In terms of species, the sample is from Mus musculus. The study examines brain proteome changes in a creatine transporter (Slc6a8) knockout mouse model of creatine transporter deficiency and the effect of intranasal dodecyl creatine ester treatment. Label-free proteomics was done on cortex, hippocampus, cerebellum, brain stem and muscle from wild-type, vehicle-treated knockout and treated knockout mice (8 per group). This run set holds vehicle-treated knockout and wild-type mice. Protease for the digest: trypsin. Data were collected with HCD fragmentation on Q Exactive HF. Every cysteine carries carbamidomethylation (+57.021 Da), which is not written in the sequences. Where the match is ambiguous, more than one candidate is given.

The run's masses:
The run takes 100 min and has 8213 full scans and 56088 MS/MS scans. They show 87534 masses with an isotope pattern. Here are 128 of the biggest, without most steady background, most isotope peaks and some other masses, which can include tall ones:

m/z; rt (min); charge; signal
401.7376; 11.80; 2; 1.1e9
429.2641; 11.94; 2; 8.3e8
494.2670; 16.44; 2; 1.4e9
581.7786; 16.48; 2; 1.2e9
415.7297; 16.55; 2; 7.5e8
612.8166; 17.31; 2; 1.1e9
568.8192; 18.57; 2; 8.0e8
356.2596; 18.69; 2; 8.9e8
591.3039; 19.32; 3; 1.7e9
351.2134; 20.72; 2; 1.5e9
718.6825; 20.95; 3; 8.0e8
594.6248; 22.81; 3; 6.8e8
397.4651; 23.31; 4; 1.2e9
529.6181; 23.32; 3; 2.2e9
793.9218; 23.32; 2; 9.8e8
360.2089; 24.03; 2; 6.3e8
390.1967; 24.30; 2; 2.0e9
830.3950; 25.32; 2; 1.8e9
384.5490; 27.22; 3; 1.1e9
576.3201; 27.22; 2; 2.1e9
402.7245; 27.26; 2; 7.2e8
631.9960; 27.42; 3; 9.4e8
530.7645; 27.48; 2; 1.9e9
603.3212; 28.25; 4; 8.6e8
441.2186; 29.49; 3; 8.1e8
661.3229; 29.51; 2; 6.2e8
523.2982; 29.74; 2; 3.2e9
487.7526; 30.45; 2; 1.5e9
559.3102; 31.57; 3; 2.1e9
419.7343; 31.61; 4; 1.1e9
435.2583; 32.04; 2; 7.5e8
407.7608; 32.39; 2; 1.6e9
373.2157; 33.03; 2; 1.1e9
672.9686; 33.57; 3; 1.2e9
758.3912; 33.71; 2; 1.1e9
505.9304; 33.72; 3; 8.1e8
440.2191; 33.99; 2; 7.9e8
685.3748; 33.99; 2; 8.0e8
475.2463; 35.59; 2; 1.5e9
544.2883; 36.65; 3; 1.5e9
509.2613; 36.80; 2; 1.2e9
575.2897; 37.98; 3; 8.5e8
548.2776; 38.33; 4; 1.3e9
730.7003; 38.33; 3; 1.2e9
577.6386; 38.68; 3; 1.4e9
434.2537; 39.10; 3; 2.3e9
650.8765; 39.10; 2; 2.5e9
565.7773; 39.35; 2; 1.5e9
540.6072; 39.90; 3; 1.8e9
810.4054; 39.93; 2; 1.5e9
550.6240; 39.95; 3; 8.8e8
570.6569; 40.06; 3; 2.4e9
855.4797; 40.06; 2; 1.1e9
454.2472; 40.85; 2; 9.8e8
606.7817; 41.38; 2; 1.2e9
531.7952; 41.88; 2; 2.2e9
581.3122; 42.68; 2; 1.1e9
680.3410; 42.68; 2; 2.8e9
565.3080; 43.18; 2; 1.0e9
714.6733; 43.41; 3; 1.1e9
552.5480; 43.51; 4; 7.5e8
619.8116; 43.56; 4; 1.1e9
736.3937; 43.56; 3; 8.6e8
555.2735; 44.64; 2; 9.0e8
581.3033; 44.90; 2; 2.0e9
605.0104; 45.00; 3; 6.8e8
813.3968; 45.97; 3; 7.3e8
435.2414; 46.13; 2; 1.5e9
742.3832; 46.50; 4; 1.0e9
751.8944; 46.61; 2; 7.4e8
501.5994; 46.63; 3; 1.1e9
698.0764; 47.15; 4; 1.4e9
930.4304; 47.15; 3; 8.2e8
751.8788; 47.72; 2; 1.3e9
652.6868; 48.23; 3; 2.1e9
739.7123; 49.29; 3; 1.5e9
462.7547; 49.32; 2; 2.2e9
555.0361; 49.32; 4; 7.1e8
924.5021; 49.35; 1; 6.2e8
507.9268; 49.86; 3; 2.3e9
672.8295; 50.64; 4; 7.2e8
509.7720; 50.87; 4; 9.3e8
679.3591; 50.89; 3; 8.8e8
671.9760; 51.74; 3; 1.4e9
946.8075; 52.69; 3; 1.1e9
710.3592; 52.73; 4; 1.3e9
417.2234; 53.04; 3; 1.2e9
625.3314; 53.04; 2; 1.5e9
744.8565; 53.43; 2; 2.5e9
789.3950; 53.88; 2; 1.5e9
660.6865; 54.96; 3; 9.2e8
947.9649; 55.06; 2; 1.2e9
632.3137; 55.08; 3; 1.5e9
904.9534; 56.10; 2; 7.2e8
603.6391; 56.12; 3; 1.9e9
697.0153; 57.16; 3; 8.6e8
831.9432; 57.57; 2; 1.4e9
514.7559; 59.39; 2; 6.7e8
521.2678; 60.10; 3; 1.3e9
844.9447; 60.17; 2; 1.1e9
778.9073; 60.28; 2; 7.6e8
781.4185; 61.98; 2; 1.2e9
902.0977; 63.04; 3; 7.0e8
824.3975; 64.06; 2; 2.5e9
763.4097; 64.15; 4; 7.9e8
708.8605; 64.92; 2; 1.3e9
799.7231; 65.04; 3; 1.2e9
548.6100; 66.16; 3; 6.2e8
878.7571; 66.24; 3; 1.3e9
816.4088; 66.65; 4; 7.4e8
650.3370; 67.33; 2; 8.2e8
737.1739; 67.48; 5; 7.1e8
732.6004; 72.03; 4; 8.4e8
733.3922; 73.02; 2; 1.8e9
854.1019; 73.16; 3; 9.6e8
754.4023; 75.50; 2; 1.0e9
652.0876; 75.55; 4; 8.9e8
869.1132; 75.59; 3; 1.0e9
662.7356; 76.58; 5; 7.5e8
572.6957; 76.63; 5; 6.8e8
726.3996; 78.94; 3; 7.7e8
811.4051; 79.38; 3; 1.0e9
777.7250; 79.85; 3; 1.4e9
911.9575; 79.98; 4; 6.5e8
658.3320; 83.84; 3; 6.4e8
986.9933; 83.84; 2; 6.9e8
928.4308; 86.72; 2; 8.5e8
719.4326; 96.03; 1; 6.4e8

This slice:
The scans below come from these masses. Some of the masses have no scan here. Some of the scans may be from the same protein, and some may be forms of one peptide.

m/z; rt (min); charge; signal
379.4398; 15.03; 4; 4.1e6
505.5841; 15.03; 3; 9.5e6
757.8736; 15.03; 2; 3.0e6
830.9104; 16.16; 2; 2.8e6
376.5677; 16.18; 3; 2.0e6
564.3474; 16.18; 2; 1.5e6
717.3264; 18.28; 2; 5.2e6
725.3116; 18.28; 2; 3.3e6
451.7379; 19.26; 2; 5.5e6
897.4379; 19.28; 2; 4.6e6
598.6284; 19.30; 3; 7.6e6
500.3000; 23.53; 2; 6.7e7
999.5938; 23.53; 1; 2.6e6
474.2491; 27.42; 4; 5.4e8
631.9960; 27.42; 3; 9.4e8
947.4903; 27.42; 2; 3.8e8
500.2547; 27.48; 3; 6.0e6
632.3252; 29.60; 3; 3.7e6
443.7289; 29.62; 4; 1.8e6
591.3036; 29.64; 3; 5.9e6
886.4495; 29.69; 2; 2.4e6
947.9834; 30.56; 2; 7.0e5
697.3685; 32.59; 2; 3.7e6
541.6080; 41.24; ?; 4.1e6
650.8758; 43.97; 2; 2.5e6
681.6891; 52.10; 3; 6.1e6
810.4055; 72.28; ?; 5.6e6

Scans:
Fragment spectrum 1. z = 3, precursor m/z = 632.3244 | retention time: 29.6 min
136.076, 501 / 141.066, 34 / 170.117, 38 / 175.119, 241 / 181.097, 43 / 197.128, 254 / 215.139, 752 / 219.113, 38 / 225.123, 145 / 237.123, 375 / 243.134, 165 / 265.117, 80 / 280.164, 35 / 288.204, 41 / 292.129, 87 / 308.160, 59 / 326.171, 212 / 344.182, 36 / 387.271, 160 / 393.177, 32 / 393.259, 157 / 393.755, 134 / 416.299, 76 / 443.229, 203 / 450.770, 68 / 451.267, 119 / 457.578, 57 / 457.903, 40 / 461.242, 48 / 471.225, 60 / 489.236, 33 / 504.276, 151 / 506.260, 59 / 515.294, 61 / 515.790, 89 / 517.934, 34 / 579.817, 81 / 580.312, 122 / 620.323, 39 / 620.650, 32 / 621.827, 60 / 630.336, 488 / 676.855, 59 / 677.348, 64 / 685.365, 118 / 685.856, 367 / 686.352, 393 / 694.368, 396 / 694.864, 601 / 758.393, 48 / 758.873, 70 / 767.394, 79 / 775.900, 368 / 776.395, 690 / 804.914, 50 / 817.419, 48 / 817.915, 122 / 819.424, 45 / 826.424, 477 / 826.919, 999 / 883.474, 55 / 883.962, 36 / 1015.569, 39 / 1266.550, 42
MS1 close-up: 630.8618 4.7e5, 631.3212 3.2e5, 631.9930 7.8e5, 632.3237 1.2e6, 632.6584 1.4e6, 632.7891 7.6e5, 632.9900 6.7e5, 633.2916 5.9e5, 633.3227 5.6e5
Call: ELTYQTEEDRKNVLR as its M+1 isotope 0.80 / ELTYQ[Deamidated]TEEDRKNVLR 0.10
Deamidation and a 13C precursor both add about 1 Da.
Source protein: Myosin-4 (Myh4, Q5SX39) (or a close relative)
Matched peaks (best match):
- 175.119: y1+ +R
- 288.204: y2+ +L
- 387.271: y3+ +V
- 393.259: y6++ +RKN
- 450.770: y7++ +D
- 515.294: y8++ +E
- 579.817: y9++ +E
- 630.336: y10++ +T
- 694.368: y11++ +Q
- 775.900: y12++ +Y
- 826.424: y13++ +T
- 243.134: b2+ +EL
- 344.182: b3+ +T
- 621.827: y10-NH3++
- 685.365: y11-H2O++
- 685.856: y11-NH3++
- 767.394: y12-NH3++
- 817.419: y13-H2O++
- 817.915: y13-NH3++
- 225.123: b2-H2O+
- 326.171: b3-H2O+
- 489.236: b4-H2O+
- 215.139: a2+
- 237.123: TY-CO internal
- 265.117: TY internal
- 292.129: YQ internal
- 393.177: TYQ internal
- 506.260: LTYQ internal
- 136.076: Y immonium
- 686.352: y11-NH3++ M+1
- 694.864: y11++ M+1
- 776.395: y12++ M+1
- 826.919: y13++ M+1

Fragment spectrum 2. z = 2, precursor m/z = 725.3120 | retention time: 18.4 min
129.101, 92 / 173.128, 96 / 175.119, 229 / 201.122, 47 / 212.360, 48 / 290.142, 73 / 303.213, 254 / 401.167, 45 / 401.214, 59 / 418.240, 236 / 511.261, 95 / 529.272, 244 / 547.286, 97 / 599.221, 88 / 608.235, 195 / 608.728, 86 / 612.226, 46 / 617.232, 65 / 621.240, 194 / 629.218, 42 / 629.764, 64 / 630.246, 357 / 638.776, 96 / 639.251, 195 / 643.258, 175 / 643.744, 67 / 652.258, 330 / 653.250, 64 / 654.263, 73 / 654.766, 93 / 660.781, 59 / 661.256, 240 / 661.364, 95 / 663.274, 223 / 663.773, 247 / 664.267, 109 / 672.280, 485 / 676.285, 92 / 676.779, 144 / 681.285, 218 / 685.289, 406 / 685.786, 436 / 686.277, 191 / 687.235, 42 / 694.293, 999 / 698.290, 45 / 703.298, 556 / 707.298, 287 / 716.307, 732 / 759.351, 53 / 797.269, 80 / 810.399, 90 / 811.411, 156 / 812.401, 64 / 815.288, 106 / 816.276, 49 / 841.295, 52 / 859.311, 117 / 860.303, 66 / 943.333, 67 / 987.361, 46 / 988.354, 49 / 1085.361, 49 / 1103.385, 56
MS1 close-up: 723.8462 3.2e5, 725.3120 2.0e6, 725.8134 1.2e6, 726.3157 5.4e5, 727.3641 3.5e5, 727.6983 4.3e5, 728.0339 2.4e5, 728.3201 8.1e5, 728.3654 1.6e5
Call: ELTYQTEEDRK and a calcium ion in place of two protons (+37.947 Da), position not fixed by the fragments 0.25 / another sequence or form 0.75
Source protein: Myosin-4 (Myh4, Q5SX39) (or a close relative), if the peptide is right
Matched peaks:
- 303.213: y2+ +RK
- 418.240: y3+ +D
- 547.286: y4+ +E
- 652.258: b10++
- 129.101: y1-H2O+
- 401.214: y3-NH3+
- 529.272: y4-H2O+
- 759.351: y6-H2O+
- 643.258: b10-H2O++
- 643.744: b10-NH3++
- 716.307: prec-H2O++

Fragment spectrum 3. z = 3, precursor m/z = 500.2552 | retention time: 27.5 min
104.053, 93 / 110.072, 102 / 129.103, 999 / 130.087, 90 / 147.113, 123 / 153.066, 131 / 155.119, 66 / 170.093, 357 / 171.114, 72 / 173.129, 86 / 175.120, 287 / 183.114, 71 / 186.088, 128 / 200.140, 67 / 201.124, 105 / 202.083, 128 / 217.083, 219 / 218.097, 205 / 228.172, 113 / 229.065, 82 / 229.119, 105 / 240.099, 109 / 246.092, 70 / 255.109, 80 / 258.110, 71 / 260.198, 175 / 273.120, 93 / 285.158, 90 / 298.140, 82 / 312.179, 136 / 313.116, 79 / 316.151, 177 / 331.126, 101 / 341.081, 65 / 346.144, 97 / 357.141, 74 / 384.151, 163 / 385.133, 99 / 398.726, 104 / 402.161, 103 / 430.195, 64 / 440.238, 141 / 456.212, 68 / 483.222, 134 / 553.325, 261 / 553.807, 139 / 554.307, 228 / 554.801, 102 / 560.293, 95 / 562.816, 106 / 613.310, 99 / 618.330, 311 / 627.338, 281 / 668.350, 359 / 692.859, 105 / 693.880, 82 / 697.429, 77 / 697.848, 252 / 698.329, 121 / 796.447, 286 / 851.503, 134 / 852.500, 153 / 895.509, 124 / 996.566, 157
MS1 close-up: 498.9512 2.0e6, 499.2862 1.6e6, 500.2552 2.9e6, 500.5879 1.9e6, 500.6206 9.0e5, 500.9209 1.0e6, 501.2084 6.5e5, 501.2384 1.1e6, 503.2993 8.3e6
Call: NMEQTVKDLQHR 0.90
Source protein: Myosin-4 (Myh4, Q5SX39) (or a close relative)
Matched peaks:
- 175.120: y1+ +R
- 312.179: y2+ +H
- 440.238: y3+ +Q
- 553.325: y4+ +L
- 668.350: y5+ +D
- 796.447: y6+ +K
- 398.726: y6++
- 895.509: y7+ +V
- 996.566: y8+ +T
- 562.816: y9++ +Q
- 627.338: y10++ +E
- 692.859: y11++ +M
- 246.092: b2+ +NM
- 553.807: y9-H2O++
- 554.307: y9-NH3++
- 618.330: y10-H2O++
- 229.065: b2-NH3+
- 218.097: a2+
- 104.053: M immonium
- 110.072: H immonium

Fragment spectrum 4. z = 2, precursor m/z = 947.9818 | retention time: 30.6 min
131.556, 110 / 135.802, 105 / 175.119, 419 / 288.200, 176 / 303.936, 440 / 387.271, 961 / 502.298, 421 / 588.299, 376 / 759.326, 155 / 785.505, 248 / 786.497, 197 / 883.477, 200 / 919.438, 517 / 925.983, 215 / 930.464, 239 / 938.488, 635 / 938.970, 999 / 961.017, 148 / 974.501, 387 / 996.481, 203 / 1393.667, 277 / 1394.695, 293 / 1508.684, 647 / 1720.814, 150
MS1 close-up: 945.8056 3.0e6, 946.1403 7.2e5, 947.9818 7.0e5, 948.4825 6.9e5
Call: ELTYQTEEDRKN[Deamidated]VLR 0.75 / another sequence or form 0.25
Source protein: Myosin-4 (Myh4, Q5SX39) (or a close relative), if the peptide is right
Matched peaks:
- 175.119: y1+ +R
- 288.200: y2+ +L
- 387.271: y3+ +V
- 502.298: y4+ +N[Deamidated]
- 786.497: y6+ +RK
- 1393.667: b11+
- 1508.684: b12+ +N[Deamidated]
- 1720.814: b14+ +VL
- 938.970: prec-H2O++

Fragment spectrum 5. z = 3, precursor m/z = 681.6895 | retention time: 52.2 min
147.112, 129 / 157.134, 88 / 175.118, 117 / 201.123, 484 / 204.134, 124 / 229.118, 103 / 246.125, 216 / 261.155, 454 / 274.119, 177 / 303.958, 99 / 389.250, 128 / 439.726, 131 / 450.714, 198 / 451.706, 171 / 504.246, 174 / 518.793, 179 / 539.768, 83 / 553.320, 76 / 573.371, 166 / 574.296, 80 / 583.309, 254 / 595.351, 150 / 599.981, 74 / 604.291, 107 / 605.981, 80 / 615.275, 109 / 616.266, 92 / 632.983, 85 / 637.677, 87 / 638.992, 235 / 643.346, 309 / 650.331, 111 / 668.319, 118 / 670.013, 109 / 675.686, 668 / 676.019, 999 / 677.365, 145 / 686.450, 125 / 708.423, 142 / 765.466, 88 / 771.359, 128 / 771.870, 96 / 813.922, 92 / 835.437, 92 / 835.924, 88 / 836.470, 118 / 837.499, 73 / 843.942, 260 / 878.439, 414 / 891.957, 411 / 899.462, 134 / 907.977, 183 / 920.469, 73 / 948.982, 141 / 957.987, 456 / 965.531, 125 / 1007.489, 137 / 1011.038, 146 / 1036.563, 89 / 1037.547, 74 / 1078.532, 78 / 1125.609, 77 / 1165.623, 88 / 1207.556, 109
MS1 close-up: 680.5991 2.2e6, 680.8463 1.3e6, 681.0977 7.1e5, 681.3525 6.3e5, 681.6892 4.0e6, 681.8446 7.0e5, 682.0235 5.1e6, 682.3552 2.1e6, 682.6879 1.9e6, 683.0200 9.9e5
Call: DLQHRLDEAEQLALKGGK, carrying a sodium ion in place of a proton (+21.982 Da) at an undetermined site 0.45 / DLQHRLDEAEQIALKGGK plus a sodium ion in place of a proton (+21.982 Da), site not determined 0.45
These differ only by I and L, which have the same mass.
Source protein: Myosin-4 (Myh4, Q5SX39) (or a close relative)
Matched peaks (best match):
- 147.112: y1+ +K
- 204.134: y2+ +G
- 261.155: y3+ +G
- 389.250: y4+ +K
- 573.371: y6+ +AL
- 686.450: y7+ +L
- 965.531: y9+ +E[Cation:Na]Q
- 1036.563: y10+ +A
- 518.793: y10++
- 1165.623: y11+ +E
- 583.309: y11++
- 843.942: y15++
- 907.977: y16++ +Q
- 643.346: y17+++ +L
- 229.118: b2+ +DL
- 650.331: b5+ +QHR
- 878.439: b7+ +LD
- 439.726: b7++
- 1007.489: b8+ +E
- 504.246: b8++
- 1078.532: b9+ +A
- 539.768: b9++
- 615.275: b10++ +E[Cation:Na]
- 771.359: b13++ +QLA
- 891.957: b15++ +LK
- 920.469: b16++ +G
- 948.982: b17++ +G
- 574.296: y11-H2O++
- 835.437: y15-NH3++
- 899.462: y16-NH3++
- 201.123: a2+
- 675.686: prec-H2O+++
- 676.019: prec-NH3+++

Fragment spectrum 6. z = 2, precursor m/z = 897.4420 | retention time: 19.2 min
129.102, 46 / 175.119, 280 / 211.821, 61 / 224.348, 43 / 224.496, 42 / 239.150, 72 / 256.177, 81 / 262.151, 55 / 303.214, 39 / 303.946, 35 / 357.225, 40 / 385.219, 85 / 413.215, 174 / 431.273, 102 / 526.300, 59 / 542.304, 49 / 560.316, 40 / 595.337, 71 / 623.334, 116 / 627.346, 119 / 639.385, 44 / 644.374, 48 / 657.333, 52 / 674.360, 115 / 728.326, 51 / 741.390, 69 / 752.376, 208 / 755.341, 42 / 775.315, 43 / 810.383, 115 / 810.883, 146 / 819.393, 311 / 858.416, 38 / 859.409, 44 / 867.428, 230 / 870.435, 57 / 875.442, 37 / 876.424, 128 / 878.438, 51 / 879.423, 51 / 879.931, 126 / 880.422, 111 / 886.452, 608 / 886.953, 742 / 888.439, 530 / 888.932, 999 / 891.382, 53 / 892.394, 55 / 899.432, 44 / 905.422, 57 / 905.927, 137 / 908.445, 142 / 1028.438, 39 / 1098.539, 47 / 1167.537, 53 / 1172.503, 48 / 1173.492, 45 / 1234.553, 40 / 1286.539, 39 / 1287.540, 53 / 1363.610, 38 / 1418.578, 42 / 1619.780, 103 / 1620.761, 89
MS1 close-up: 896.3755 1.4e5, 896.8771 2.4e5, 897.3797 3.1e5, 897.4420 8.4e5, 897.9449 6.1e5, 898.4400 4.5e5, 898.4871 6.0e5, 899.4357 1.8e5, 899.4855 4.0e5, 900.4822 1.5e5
Call: VRELENEVENEQKR with a sodium ion in place of a proton (+21.982 Da) (unlocalised) 0.90
Source protein: Myosin-4 (Myh4, Q5SX39)
Matched peaks:
- 175.119: y1+ +R
- 303.214: y2+ +K
- 431.273: y3+ +Q
- 560.316: y4+ +E
- 674.360: y5+ +N
- 1167.537: y9+
- 256.177: b2+ +VR
- 385.219: b3+ +E
- 627.346: b5+ +LE
- 741.390: b6+ +N
- 870.435: b7+ +E
- 1363.610: b11+
- 1619.780: b13+ +QK
- 810.383: b13++
- 542.304: y4-H2O+
- 657.333: y5-NH3+
- 239.150: b2-NH3+
- 357.225: a3+
- 888.439: prec-H2O++
- 888.932: prec-NH3++
- 810.883: b13++ M+1

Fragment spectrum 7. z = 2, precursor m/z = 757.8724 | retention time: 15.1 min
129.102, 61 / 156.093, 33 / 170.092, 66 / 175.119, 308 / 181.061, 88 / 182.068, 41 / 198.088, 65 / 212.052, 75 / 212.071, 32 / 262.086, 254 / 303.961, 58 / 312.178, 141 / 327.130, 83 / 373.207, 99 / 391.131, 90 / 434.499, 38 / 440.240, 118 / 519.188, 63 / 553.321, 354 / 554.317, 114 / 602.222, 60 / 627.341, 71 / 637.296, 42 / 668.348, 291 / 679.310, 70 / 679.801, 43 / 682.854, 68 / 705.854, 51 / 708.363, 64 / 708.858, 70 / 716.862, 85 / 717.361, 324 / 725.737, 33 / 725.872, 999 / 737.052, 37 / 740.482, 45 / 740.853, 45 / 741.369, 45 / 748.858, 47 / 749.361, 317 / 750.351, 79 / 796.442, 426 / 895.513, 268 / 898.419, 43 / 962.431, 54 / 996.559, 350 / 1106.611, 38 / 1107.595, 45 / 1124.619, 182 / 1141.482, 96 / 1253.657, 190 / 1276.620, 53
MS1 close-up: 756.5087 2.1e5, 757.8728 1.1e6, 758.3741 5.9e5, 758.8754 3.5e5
Compared with scan 3, this peptide measures about 15.99 Da heavier. Recurring here: scan 3's y1+, y2+, y3+, y4+, y5+, y6+, y7+ and y8+. Moved by the same mass: scan 3's b2+ to 262.086.
Call: NM[Oxidation]EQTVKDLQHR 0.99
Source protein: Myosin-4 (Myh4, Q5SX39) (or a close relative)
Matched peaks:
- 175.119: y1+ +R
- 312.178: y2+ +H
- 440.240: y3+ +Q
- 553.321: y4+ +L
- 668.348: y5+ +D
- 796.442: y6+ +K
- 895.513: y7+ +V
- 996.559: y8+ +T
- 1124.619: y9+ +Q
- 1253.657: y10+ +E
- 262.086: b2+ +NM[Oxidation]
- 391.131: b3+ +E
- 519.188: b4+ +Q
- 962.431: b8+
- 1106.611: y9-H2O+
- 1107.595: y9-NH3+
- 198.088: b2-CH4SO+
- 327.130: b3-CH4SO+
- 602.222: b5-H2O+
- 725.872: prec-CH4SO++
- 749.361: prec-NH3++

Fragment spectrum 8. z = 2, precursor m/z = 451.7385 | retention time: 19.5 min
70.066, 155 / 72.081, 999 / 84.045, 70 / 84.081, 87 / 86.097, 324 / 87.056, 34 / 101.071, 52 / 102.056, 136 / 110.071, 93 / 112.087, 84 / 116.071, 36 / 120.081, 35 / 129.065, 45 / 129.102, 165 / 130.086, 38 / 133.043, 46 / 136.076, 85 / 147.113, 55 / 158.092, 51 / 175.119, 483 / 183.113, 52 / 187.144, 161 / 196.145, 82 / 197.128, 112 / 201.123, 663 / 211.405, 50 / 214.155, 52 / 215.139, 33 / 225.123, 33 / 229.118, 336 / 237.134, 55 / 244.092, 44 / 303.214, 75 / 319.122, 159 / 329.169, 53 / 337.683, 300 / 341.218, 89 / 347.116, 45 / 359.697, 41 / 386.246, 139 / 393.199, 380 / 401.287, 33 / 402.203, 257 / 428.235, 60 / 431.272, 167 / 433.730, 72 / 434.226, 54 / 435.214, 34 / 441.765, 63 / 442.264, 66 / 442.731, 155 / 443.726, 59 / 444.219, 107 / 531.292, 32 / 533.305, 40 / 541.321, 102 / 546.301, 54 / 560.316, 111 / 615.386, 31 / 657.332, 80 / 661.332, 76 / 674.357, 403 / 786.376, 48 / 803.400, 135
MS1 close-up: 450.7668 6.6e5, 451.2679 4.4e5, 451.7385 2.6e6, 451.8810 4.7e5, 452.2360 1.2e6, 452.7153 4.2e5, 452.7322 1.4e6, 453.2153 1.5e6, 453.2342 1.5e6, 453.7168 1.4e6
Against scan 6, the neutral mass is about 891.41 Da lighter. The two peak together, so the shorter may have broken off the longer in the ion source. The peaks in common include scan 6's y1+, y2+, y3+, y4+ and y5+.
Call: VENEQKR 0.99
Source protein: Myosin-4 (Myh4, Q5SX39) (or a close relative)
Matched peaks:
- 175.119: y1+ +R
- 303.214: y2+ +K
- 431.272: y3+ +Q
- 560.316: y4+ +E
- 674.357: y5+ +N
- 337.683: y5++
- 803.400: y6+ +E
- 402.203: y6++
- 229.118: b2+ +VE
- 158.092: y1-NH3+
- 657.332: y5-NH3+
- 329.169: y5-NH3++
- 786.376: y6-NH3+
- 393.199: y6-H2O++
- 201.123: a2+
- 442.731: prec-H2O++
- 244.092: EN internal
- 72.081: V immonium
- 84.045: E-H2O immonium
- 84.081: K-NH3 immonium
- 87.056: N immonium
- 101.071: Q immonium
- 102.056: E immonium
- 112.087: R-NH3 immonium

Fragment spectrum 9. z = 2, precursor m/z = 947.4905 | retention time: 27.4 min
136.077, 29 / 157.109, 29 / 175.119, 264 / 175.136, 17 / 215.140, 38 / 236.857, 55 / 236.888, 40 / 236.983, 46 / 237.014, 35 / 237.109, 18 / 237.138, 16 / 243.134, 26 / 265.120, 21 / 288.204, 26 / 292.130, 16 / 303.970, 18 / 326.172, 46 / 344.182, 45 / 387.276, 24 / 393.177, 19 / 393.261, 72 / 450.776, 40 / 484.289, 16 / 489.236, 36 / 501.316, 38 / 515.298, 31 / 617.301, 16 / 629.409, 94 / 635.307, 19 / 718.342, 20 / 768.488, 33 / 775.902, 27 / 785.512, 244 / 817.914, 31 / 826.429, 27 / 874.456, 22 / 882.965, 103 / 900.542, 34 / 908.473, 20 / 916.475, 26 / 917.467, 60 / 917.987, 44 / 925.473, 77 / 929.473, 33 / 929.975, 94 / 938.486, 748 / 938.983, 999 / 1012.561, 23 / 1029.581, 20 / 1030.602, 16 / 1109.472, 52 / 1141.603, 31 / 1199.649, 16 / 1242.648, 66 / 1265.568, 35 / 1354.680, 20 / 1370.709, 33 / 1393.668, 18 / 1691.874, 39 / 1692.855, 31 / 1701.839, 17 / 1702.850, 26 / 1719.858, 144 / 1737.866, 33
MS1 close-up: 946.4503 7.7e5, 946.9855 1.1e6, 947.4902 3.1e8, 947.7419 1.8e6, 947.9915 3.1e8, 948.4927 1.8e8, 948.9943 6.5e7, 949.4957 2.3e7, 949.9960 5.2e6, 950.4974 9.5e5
Call: ELTYQTEEDRKNVLR 0.99
Source protein: Myosin-4 (Myh4, Q5SX39) (or a close relative)
Matched peaks:
- 175.119: y1+ +R
- 288.204: y2+ +L
- 387.276: y3+ +V
- 501.316: y4+ +N
- 629.409: y5+ +K
- 785.512: y6+ +R
- 900.542: y7+ +D
- 450.776: y7++
- 1029.581: y8+ +E
- 515.298: y8++
- 775.902: y12++
- 826.429: y13++ +T
- 882.965: y14++ +L
- 243.134: b2+ +EL
- 344.182: b3+ +T
- 635.307: b5+ +YQ
- 1109.472: b9+
- 1265.568: b10+ +R
- 1393.668: b11+ +K
- 1719.858: b14+ +NVL
- 157.109: y1-H2O+
- 484.289: y4-NH3+
- 768.488: y6-NH3+
- 1012.561: y8-NH3+
- 1141.603: y9-NH3+
- 1242.648: y10-NH3+
- 1370.709: y11-NH3+
- 817.914: y13-NH3++
- 874.456: y14-NH3++
- 326.172: b3-H2O+
- 489.236: b4-H2O+
- 617.301: b5-H2O+
- 718.342: b6-H2O+
- 1701.839: b14-H2O+
- 1702.850: b14-NH3+
- 215.140: a2+
- 1691.874: a14+
- 938.486: prec-H2O++
- 938.983: prec-NH3++
- 265.120: TY internal
- 292.130: YQ internal
- 393.177: TYQ internal
- 136.077: Y immonium

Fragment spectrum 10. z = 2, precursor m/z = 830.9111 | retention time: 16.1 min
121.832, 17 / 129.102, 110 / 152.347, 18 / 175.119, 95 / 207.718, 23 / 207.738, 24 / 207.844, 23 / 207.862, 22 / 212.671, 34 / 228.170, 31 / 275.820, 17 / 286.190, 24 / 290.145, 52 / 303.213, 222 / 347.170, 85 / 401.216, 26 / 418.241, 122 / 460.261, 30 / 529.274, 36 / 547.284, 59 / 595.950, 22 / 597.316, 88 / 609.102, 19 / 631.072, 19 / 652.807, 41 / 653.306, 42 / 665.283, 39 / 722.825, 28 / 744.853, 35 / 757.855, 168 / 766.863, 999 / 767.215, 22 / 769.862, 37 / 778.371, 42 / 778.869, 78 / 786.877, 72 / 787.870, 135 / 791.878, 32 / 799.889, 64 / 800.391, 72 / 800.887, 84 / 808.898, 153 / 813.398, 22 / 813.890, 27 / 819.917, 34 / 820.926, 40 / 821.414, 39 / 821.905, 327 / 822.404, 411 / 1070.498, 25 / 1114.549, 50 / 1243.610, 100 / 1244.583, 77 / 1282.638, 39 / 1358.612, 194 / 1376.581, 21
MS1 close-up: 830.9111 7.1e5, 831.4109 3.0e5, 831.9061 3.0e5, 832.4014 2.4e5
Call: VKELTYQTEEDRK with a sodium ion in place of a proton (+21.982 Da); the site is not settled 0.70 / KVELTYQTEEDRK with a sodium ion in place of a proton (+21.982 Da) (unlocalised) 0.15
These differ by one swap of neighbours.
Source protein: Myosin-4 (Myh4, Q5SX39) (or a close relative), if the peptide is right
Matched peaks (best match):
- 303.213: y2+ +RK
- 418.241: y3+ +D
- 547.284: y4+ +E
- 1282.638: y10+
- 228.170: b2+ +VK
- 1114.549: b9+
- 1358.612: b11+ +ED
- 757.855: b12++ +R
- 129.102: y1-H2O+
- 286.190: y2-NH3+
- 401.216: y3-NH3+
- 529.274: y4-H2O+
- 821.905: prec-H2O++
- 822.404: prec-NH3++

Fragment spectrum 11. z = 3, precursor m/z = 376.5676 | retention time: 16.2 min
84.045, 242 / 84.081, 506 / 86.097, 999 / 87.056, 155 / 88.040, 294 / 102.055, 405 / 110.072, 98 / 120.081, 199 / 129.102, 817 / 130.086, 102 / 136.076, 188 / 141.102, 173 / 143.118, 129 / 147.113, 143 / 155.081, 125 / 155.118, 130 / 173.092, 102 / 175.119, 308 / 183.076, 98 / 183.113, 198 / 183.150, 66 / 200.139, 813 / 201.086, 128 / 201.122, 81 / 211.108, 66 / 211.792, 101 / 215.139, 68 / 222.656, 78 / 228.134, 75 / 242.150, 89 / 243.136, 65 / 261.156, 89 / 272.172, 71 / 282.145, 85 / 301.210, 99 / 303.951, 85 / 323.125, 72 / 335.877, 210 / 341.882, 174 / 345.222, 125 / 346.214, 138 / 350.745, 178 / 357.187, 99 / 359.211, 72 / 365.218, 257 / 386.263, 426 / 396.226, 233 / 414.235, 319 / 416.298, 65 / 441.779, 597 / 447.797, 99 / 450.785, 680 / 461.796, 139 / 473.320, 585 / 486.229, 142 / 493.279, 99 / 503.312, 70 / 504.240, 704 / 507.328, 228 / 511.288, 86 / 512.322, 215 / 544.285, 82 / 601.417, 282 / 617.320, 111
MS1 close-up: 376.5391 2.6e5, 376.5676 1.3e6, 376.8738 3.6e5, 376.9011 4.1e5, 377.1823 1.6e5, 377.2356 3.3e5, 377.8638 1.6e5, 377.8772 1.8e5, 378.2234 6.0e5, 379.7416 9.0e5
Call: NIEAVKGLRK 0.99
Source protein: Myosin-4 (Myh4, Q5SX39)
Matched peaks:
- 147.113: y1+ +K
- 416.298: y3+ +LR
- 473.320: y4+ +G
- 601.417: y5+ +K
- 301.210: y5++
- 350.745: y6++ +V
- 386.263: y7++ +A
- 450.785: y8++ +E
- 507.328: y9++ +I
- 228.134: b2+ +NI
- 129.102: y1-H2O+
- 130.086: y1-NH3+
- 441.779: y8-H2O++
- 211.108: b2-NH3+
- 87.056: a1+
- 200.139: a2+
- 84.045: E-H2O immonium
- 84.081: K-NH3 immonium
- 86.097: L/I immonium
- 102.055: E immonium

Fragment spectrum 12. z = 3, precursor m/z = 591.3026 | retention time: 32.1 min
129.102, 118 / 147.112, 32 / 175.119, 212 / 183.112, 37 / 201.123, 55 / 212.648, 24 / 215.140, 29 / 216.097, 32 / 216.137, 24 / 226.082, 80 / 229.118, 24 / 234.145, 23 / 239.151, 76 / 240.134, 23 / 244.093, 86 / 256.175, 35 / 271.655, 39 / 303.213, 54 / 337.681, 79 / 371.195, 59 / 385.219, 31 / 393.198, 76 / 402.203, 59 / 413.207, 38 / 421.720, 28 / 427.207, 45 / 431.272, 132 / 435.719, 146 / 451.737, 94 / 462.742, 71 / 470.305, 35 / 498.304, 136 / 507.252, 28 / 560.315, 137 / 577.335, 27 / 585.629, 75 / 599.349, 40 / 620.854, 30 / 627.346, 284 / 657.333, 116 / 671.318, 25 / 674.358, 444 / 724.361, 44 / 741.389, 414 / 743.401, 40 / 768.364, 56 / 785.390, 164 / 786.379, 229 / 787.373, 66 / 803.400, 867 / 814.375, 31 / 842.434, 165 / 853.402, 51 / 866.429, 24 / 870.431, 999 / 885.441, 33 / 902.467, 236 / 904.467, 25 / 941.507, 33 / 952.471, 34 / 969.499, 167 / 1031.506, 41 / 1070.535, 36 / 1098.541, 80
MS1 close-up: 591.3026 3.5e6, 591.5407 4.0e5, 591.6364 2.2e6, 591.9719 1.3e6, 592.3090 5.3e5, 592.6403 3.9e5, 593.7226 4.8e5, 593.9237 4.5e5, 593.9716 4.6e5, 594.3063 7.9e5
Relative to scan 6, this peptide measures about 21.98 Da lighter. The peaks in common include that scan's b5+, b6+, b7+, y1+, y2+, y3+, y4+ and y5+.
Call: VRELENEVENEQKR 0.98
Source protein: Myosin-4 (Myh4, Q5SX39)
Matched peaks:
- 175.119: y1+ +R
- 303.213: y2+ +K
- 431.272: y3+ +Q
- 216.137: y3++
- 560.315: y4+ +E
- 674.358: y5+ +N
- 337.681: y5++
- 803.400: y6+ +E
- 402.203: y6++
- 902.467: y7+ +V
- 451.737: y7++
- 1031.506: y8+ +E
- 256.175: b2+ +VR
- 385.219: b3+ +E
- 498.304: b4+ +L
- 627.346: b5+ +E
- 741.389: b6+ +N
- 371.195: b6++
- 870.431: b7+ +E
- 435.719: b7++
- 969.499: b8+ +V
- 1098.541: b9+ +E
- 671.318: b11++ +NE
- 271.655: y4-H2O++
- 657.333: y5-NH3+
- 785.390: y6-H2O+
- 786.379: y6-NH3+
- 393.198: y6-H2O++
- 885.441: y7-NH3+
- 507.252: y8-H2O++
- 239.151: b2-NH3+
- 724.361: b6-NH3+
- 853.402: b7-NH3+
- 427.207: b7-NH3++
- 952.471: b8-NH3+
- 470.305: a4+
- 599.349: a5+
- 842.434: a7+
- 941.507: a8+
- 585.629: prec-NH3+++
- 201.123: EV-CO internal
- 216.097: EN-CO internal
- 226.082: EN-H2O internal
- 229.118: EV internal
- 244.093: EN internal

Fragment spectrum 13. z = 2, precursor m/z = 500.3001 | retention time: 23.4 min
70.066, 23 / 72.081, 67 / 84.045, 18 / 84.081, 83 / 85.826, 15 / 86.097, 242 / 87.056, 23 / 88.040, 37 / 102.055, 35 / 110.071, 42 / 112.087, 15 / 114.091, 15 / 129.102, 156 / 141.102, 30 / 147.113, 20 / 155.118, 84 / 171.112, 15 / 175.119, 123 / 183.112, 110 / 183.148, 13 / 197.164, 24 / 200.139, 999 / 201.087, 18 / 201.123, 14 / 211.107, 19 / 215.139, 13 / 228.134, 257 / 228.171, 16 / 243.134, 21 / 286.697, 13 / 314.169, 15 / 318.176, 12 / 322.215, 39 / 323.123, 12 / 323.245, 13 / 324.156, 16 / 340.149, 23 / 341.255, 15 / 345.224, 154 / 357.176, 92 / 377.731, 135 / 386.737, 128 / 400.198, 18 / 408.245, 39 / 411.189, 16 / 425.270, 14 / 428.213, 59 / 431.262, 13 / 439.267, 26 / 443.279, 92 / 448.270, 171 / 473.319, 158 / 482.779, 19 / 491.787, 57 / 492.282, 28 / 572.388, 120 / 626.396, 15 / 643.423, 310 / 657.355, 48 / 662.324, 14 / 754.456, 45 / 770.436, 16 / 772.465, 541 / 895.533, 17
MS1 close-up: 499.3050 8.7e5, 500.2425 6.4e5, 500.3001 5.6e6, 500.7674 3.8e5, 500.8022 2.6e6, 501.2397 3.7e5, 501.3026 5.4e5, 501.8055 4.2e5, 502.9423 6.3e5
Against scan 11, this peptide measures about 128.10 Da lighter. Shared peaks include scan 11's b2+. Shifted by that mass, divided by the ion's charge: scan 11's y4+ to 345.224 (y3+ here), y5+ to 473.319 (y4+ here), y6++ to 286.697 (y5++ here), y7++ to 322.215 (y6++ here), y8++ to 386.737 (y7++ here).
Call: NIEAVKGLR 0.99
Source protein: Myosin-4 (Myh4, Q5SX39)
Matched peaks:
- 175.119: y1+ +R
- 345.224: y3+ +GL
- 473.319: y4+ +K
- 572.388: y5+ +V
- 286.697: y5++
- 643.423: y6+ +A
- 322.215: y6++
- 772.465: y7+ +E
- 386.737: y7++
- 443.279: y8++ +I
- 228.134: b2+ +NI
- 357.176: b3+ +E
- 428.213: b4+ +A
- 626.396: y6-NH3+
- 754.456: y7-H2O+
- 377.731: y7-H2O++
- 211.107: b2-NH3+
- 340.149: b3-NH3+
- 411.189: b4-NH3+
- 87.056: a1+
- 200.139: a2+
- 491.787: prec-NH3++
- 171.112: AV internal
- 201.087: EA internal
- 215.139: IE-CO internal
- 228.171: VK internal
- 243.134: IE internal
- 314.169: IEA internal
- 72.081: V immonium
- 84.045: E-H2O immonium
- 84.081: K-NH3 immonium
- 86.097: L/I immonium
- 102.055: E immonium
- 112.087: R-NH3 immonium

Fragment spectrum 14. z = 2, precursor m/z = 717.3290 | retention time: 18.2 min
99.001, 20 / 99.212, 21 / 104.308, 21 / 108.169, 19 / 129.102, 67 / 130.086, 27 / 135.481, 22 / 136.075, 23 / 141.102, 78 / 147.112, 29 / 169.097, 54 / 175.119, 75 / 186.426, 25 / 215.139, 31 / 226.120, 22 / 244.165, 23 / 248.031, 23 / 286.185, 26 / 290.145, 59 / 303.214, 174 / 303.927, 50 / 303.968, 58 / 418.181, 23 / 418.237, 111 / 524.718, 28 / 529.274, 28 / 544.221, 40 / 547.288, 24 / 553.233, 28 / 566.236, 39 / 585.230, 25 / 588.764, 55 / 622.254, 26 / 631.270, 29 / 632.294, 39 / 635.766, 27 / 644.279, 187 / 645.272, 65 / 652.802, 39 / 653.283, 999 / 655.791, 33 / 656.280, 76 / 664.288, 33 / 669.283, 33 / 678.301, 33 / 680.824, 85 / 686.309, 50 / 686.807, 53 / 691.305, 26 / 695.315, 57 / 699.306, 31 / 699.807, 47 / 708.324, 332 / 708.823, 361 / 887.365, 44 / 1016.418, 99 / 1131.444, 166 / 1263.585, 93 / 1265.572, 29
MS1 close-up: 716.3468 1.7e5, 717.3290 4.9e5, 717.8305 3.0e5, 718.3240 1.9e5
Call: unidentified

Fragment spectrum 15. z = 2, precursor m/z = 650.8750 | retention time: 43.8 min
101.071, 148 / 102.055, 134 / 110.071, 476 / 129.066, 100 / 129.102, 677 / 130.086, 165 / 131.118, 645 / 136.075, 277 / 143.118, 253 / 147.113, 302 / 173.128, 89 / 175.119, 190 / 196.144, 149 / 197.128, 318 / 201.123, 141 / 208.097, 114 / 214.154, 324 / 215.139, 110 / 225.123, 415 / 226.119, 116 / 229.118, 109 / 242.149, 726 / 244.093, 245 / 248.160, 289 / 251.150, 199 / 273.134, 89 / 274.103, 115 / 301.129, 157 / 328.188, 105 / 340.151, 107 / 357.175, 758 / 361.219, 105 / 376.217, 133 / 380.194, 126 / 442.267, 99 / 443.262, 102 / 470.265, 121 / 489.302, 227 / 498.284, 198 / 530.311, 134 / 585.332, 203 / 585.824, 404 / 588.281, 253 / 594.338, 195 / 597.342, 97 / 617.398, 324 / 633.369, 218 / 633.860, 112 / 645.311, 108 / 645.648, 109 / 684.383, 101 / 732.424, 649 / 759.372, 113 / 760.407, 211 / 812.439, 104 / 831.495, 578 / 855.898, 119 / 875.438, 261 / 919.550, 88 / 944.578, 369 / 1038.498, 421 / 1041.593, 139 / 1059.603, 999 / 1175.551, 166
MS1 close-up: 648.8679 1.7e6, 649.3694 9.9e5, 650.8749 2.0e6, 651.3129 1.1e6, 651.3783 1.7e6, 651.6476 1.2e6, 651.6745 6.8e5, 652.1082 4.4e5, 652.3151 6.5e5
Call: LQDLVDKLQTK 0.99
Source protein: Myosin-4 (Myh4, Q5SX39)
Matched peaks:
- 147.113: y1+ +K
- 248.160: y2+ +T
- 376.217: y3+ +Q
- 489.302: y4+ +L
- 617.398: y5+ +K
- 732.424: y6+ +D
- 831.495: y7+ +V
- 944.578: y8+ +L
- 1059.603: y9+ +D
- 530.311: y9++
- 594.338: y10++ +Q
- 242.149: b2+ +LQ
- 357.175: b3+ +D
- 470.265: b4+ +L
- 129.102: y1-H2O+
- 130.086: y1-NH3+
- 1041.593: y9-H2O+
- 585.332: y10-H2O++
- 585.824: y10-NH3++
- 225.123: b2-NH3+
- 340.151: b3-NH3+
- 214.154: a2+
- 442.267: a4+
- 201.123: DL-CO internal
- 229.118: DL internal
- 244.093: QD internal
- 328.188: DLV internal
- 101.071: Q immonium
Apparently also in the isolation window: QLSDAVYHYDYVHSVR [z=3] - y1+ 175.119, y3+ 361.219, y5+ 597.342, y6+ 760.407, y7+ 875.438, y8+ 1038.498, y9+ 1175.551

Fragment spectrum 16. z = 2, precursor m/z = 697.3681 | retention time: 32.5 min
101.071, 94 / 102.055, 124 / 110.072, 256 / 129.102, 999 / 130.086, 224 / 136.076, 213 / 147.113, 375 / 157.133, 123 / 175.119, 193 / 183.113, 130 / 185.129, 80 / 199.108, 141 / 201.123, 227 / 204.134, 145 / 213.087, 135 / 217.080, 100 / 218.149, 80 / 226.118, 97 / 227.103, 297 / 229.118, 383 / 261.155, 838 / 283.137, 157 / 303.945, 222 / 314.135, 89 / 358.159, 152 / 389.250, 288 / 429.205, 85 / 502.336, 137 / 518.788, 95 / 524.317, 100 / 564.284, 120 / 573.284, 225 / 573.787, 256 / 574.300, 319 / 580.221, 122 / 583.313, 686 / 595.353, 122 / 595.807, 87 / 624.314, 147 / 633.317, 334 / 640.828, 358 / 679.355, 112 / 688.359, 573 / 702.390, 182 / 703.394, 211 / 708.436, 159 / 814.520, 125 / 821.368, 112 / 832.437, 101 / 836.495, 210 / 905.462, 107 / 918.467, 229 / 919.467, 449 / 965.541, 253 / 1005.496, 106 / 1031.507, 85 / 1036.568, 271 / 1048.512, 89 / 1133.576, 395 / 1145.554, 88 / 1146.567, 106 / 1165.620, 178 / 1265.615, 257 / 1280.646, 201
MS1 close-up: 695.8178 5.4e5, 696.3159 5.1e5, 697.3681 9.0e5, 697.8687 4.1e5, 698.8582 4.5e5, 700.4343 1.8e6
Call: LDEAEQLALKGGK + a sodium ion in place of a proton (+21.982 Da) (site open) 0.45 / LDEAEQIALKGGK plus a sodium ion in place of a proton (+21.982 Da), site not determined 0.45
These differ only by I and L, which have the same mass.
Source protein: Myosin-4 (Myh4, Q5SX39) (or a close relative)
Matched peaks (best match):
- 147.113: y1+ +K
- 204.134: y2+ +G
- 261.155: y3+ +G
- 389.250: y4+ +K
- 502.336: y5+ +L
- 814.520: y8+ +QLA
- 965.541: y9+ +E[Cation:Na]
- 1036.568: y10+ +A
- 518.788: y10++
- 1165.620: y11+ +E
- 583.313: y11++
- 1280.646: y12+ +D
- 640.828: y12++
- 229.118: b2+ +LD
- 358.159: b3+ +E
- 429.205: b4+ +A
- 580.221: b5+ +E[Cation:Na]
- 821.368: b7+ +QL
- 1005.496: b9+ +AL
- 1133.576: b10+ +K
- 595.807: b11++ +G
- 624.314: b12++ +G
- 129.102: y1-H2O+
- 130.086: y1-NH3+
- 574.300: y11-H2O++
- 201.123: a2+
- 688.359: prec-H2O++
- 157.133: LA-CO internal
- 185.129: LA internal
- 101.071: Q immonium
- 102.055: E immonium

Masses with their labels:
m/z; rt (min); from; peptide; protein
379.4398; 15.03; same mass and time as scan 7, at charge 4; NM[Oxidation]EQTVKDLQHR; Myh4 (or a close relative)
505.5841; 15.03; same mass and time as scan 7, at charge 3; NM[Oxidation]EQTVKDLQHR; Myh4 (or a close relative)
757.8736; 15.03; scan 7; NM[Oxidation]EQTVKDLQHR; Myh4 (or a close relative)
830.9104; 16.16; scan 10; VKELTYQTEEDRK with a sodium ion in place of a proton (+21.982 Da); the site is not settled (uncertain); Myh4 (or a close relative), if the peptide is right
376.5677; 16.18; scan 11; NIEAVKGLRK; Myh4
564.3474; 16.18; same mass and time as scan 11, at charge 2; NIEAVKGLRK; Myh4
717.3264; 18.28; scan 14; not assigned; -
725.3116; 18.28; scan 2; ELTYQTEEDRK with a calcium ion in place of two protons (+37.947 Da); the site is not settled (only a guess); Myh4 (or a close relative), if the peptide is right
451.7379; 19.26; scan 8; VENEQKR; Myh4 (or a close relative)
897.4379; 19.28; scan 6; VRELENEVENEQKR plus a sodium ion in place of a proton (+21.982 Da), site not determined; Myh4
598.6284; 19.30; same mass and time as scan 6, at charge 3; VRELENEVENEQKR with a sodium ion in place of a proton (+21.982 Da); the site is not settled; Myh4
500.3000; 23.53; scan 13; NIEAVKGLR; Myh4
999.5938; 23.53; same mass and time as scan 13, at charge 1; NIEAVKGLR; Myh4
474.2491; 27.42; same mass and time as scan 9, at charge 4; ELTYQTEEDRKNVLR; Myh4 (or a close relative)
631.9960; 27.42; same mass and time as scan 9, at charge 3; ELTYQTEEDRKNVLR; Myh4 (or a close relative)
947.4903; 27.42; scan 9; ELTYQTEEDRKNVLR; Myh4 (or a close relative)
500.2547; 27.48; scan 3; NMEQTVKDLQHR; Myh4 (or a close relative)
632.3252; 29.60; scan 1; ELTYQTEEDRKNVLR as its M+1 isotope (uncertain); Myh4 (or a close relative)
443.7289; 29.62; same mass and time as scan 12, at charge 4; VRELENEVENEQKR; Myh4
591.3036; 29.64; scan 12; VRELENEVENEQKR; Myh4
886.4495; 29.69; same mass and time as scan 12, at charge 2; VRELENEVENEQKR; Myh4
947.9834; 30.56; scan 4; ELTYQTEEDRKN[Deamidated]VLR (uncertain); Myh4 (or a close relative), if the peptide is right
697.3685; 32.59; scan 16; LDEAEQLALKGGK plus a sodium ion in place of a proton (+21.982 Da), site not determined (I or L uncertain); Myh4 (or a close relative)
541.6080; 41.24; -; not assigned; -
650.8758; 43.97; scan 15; LQDLVDKLQTK; Myh4
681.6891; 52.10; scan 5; DLQHRLDEAEQLALKGGK with a sodium ion in place of a proton (+21.982 Da) (unlocalised) (I or L uncertain); Myh4 (or a close relative)
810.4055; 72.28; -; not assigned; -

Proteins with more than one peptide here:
- Scans 1, 3, 5, 6, 7, 8, 9, 11, 12, 13, 15 and 16: 9 peptides of Myosin-4 (Myh4, Q5SX39). These scans cover residues 1789-1813, 1823-1846 and 1853-1878 of its 1939 residues. 5 of the peptides could also come from a close relative. Scans 2, 4 and 10 may belong here too.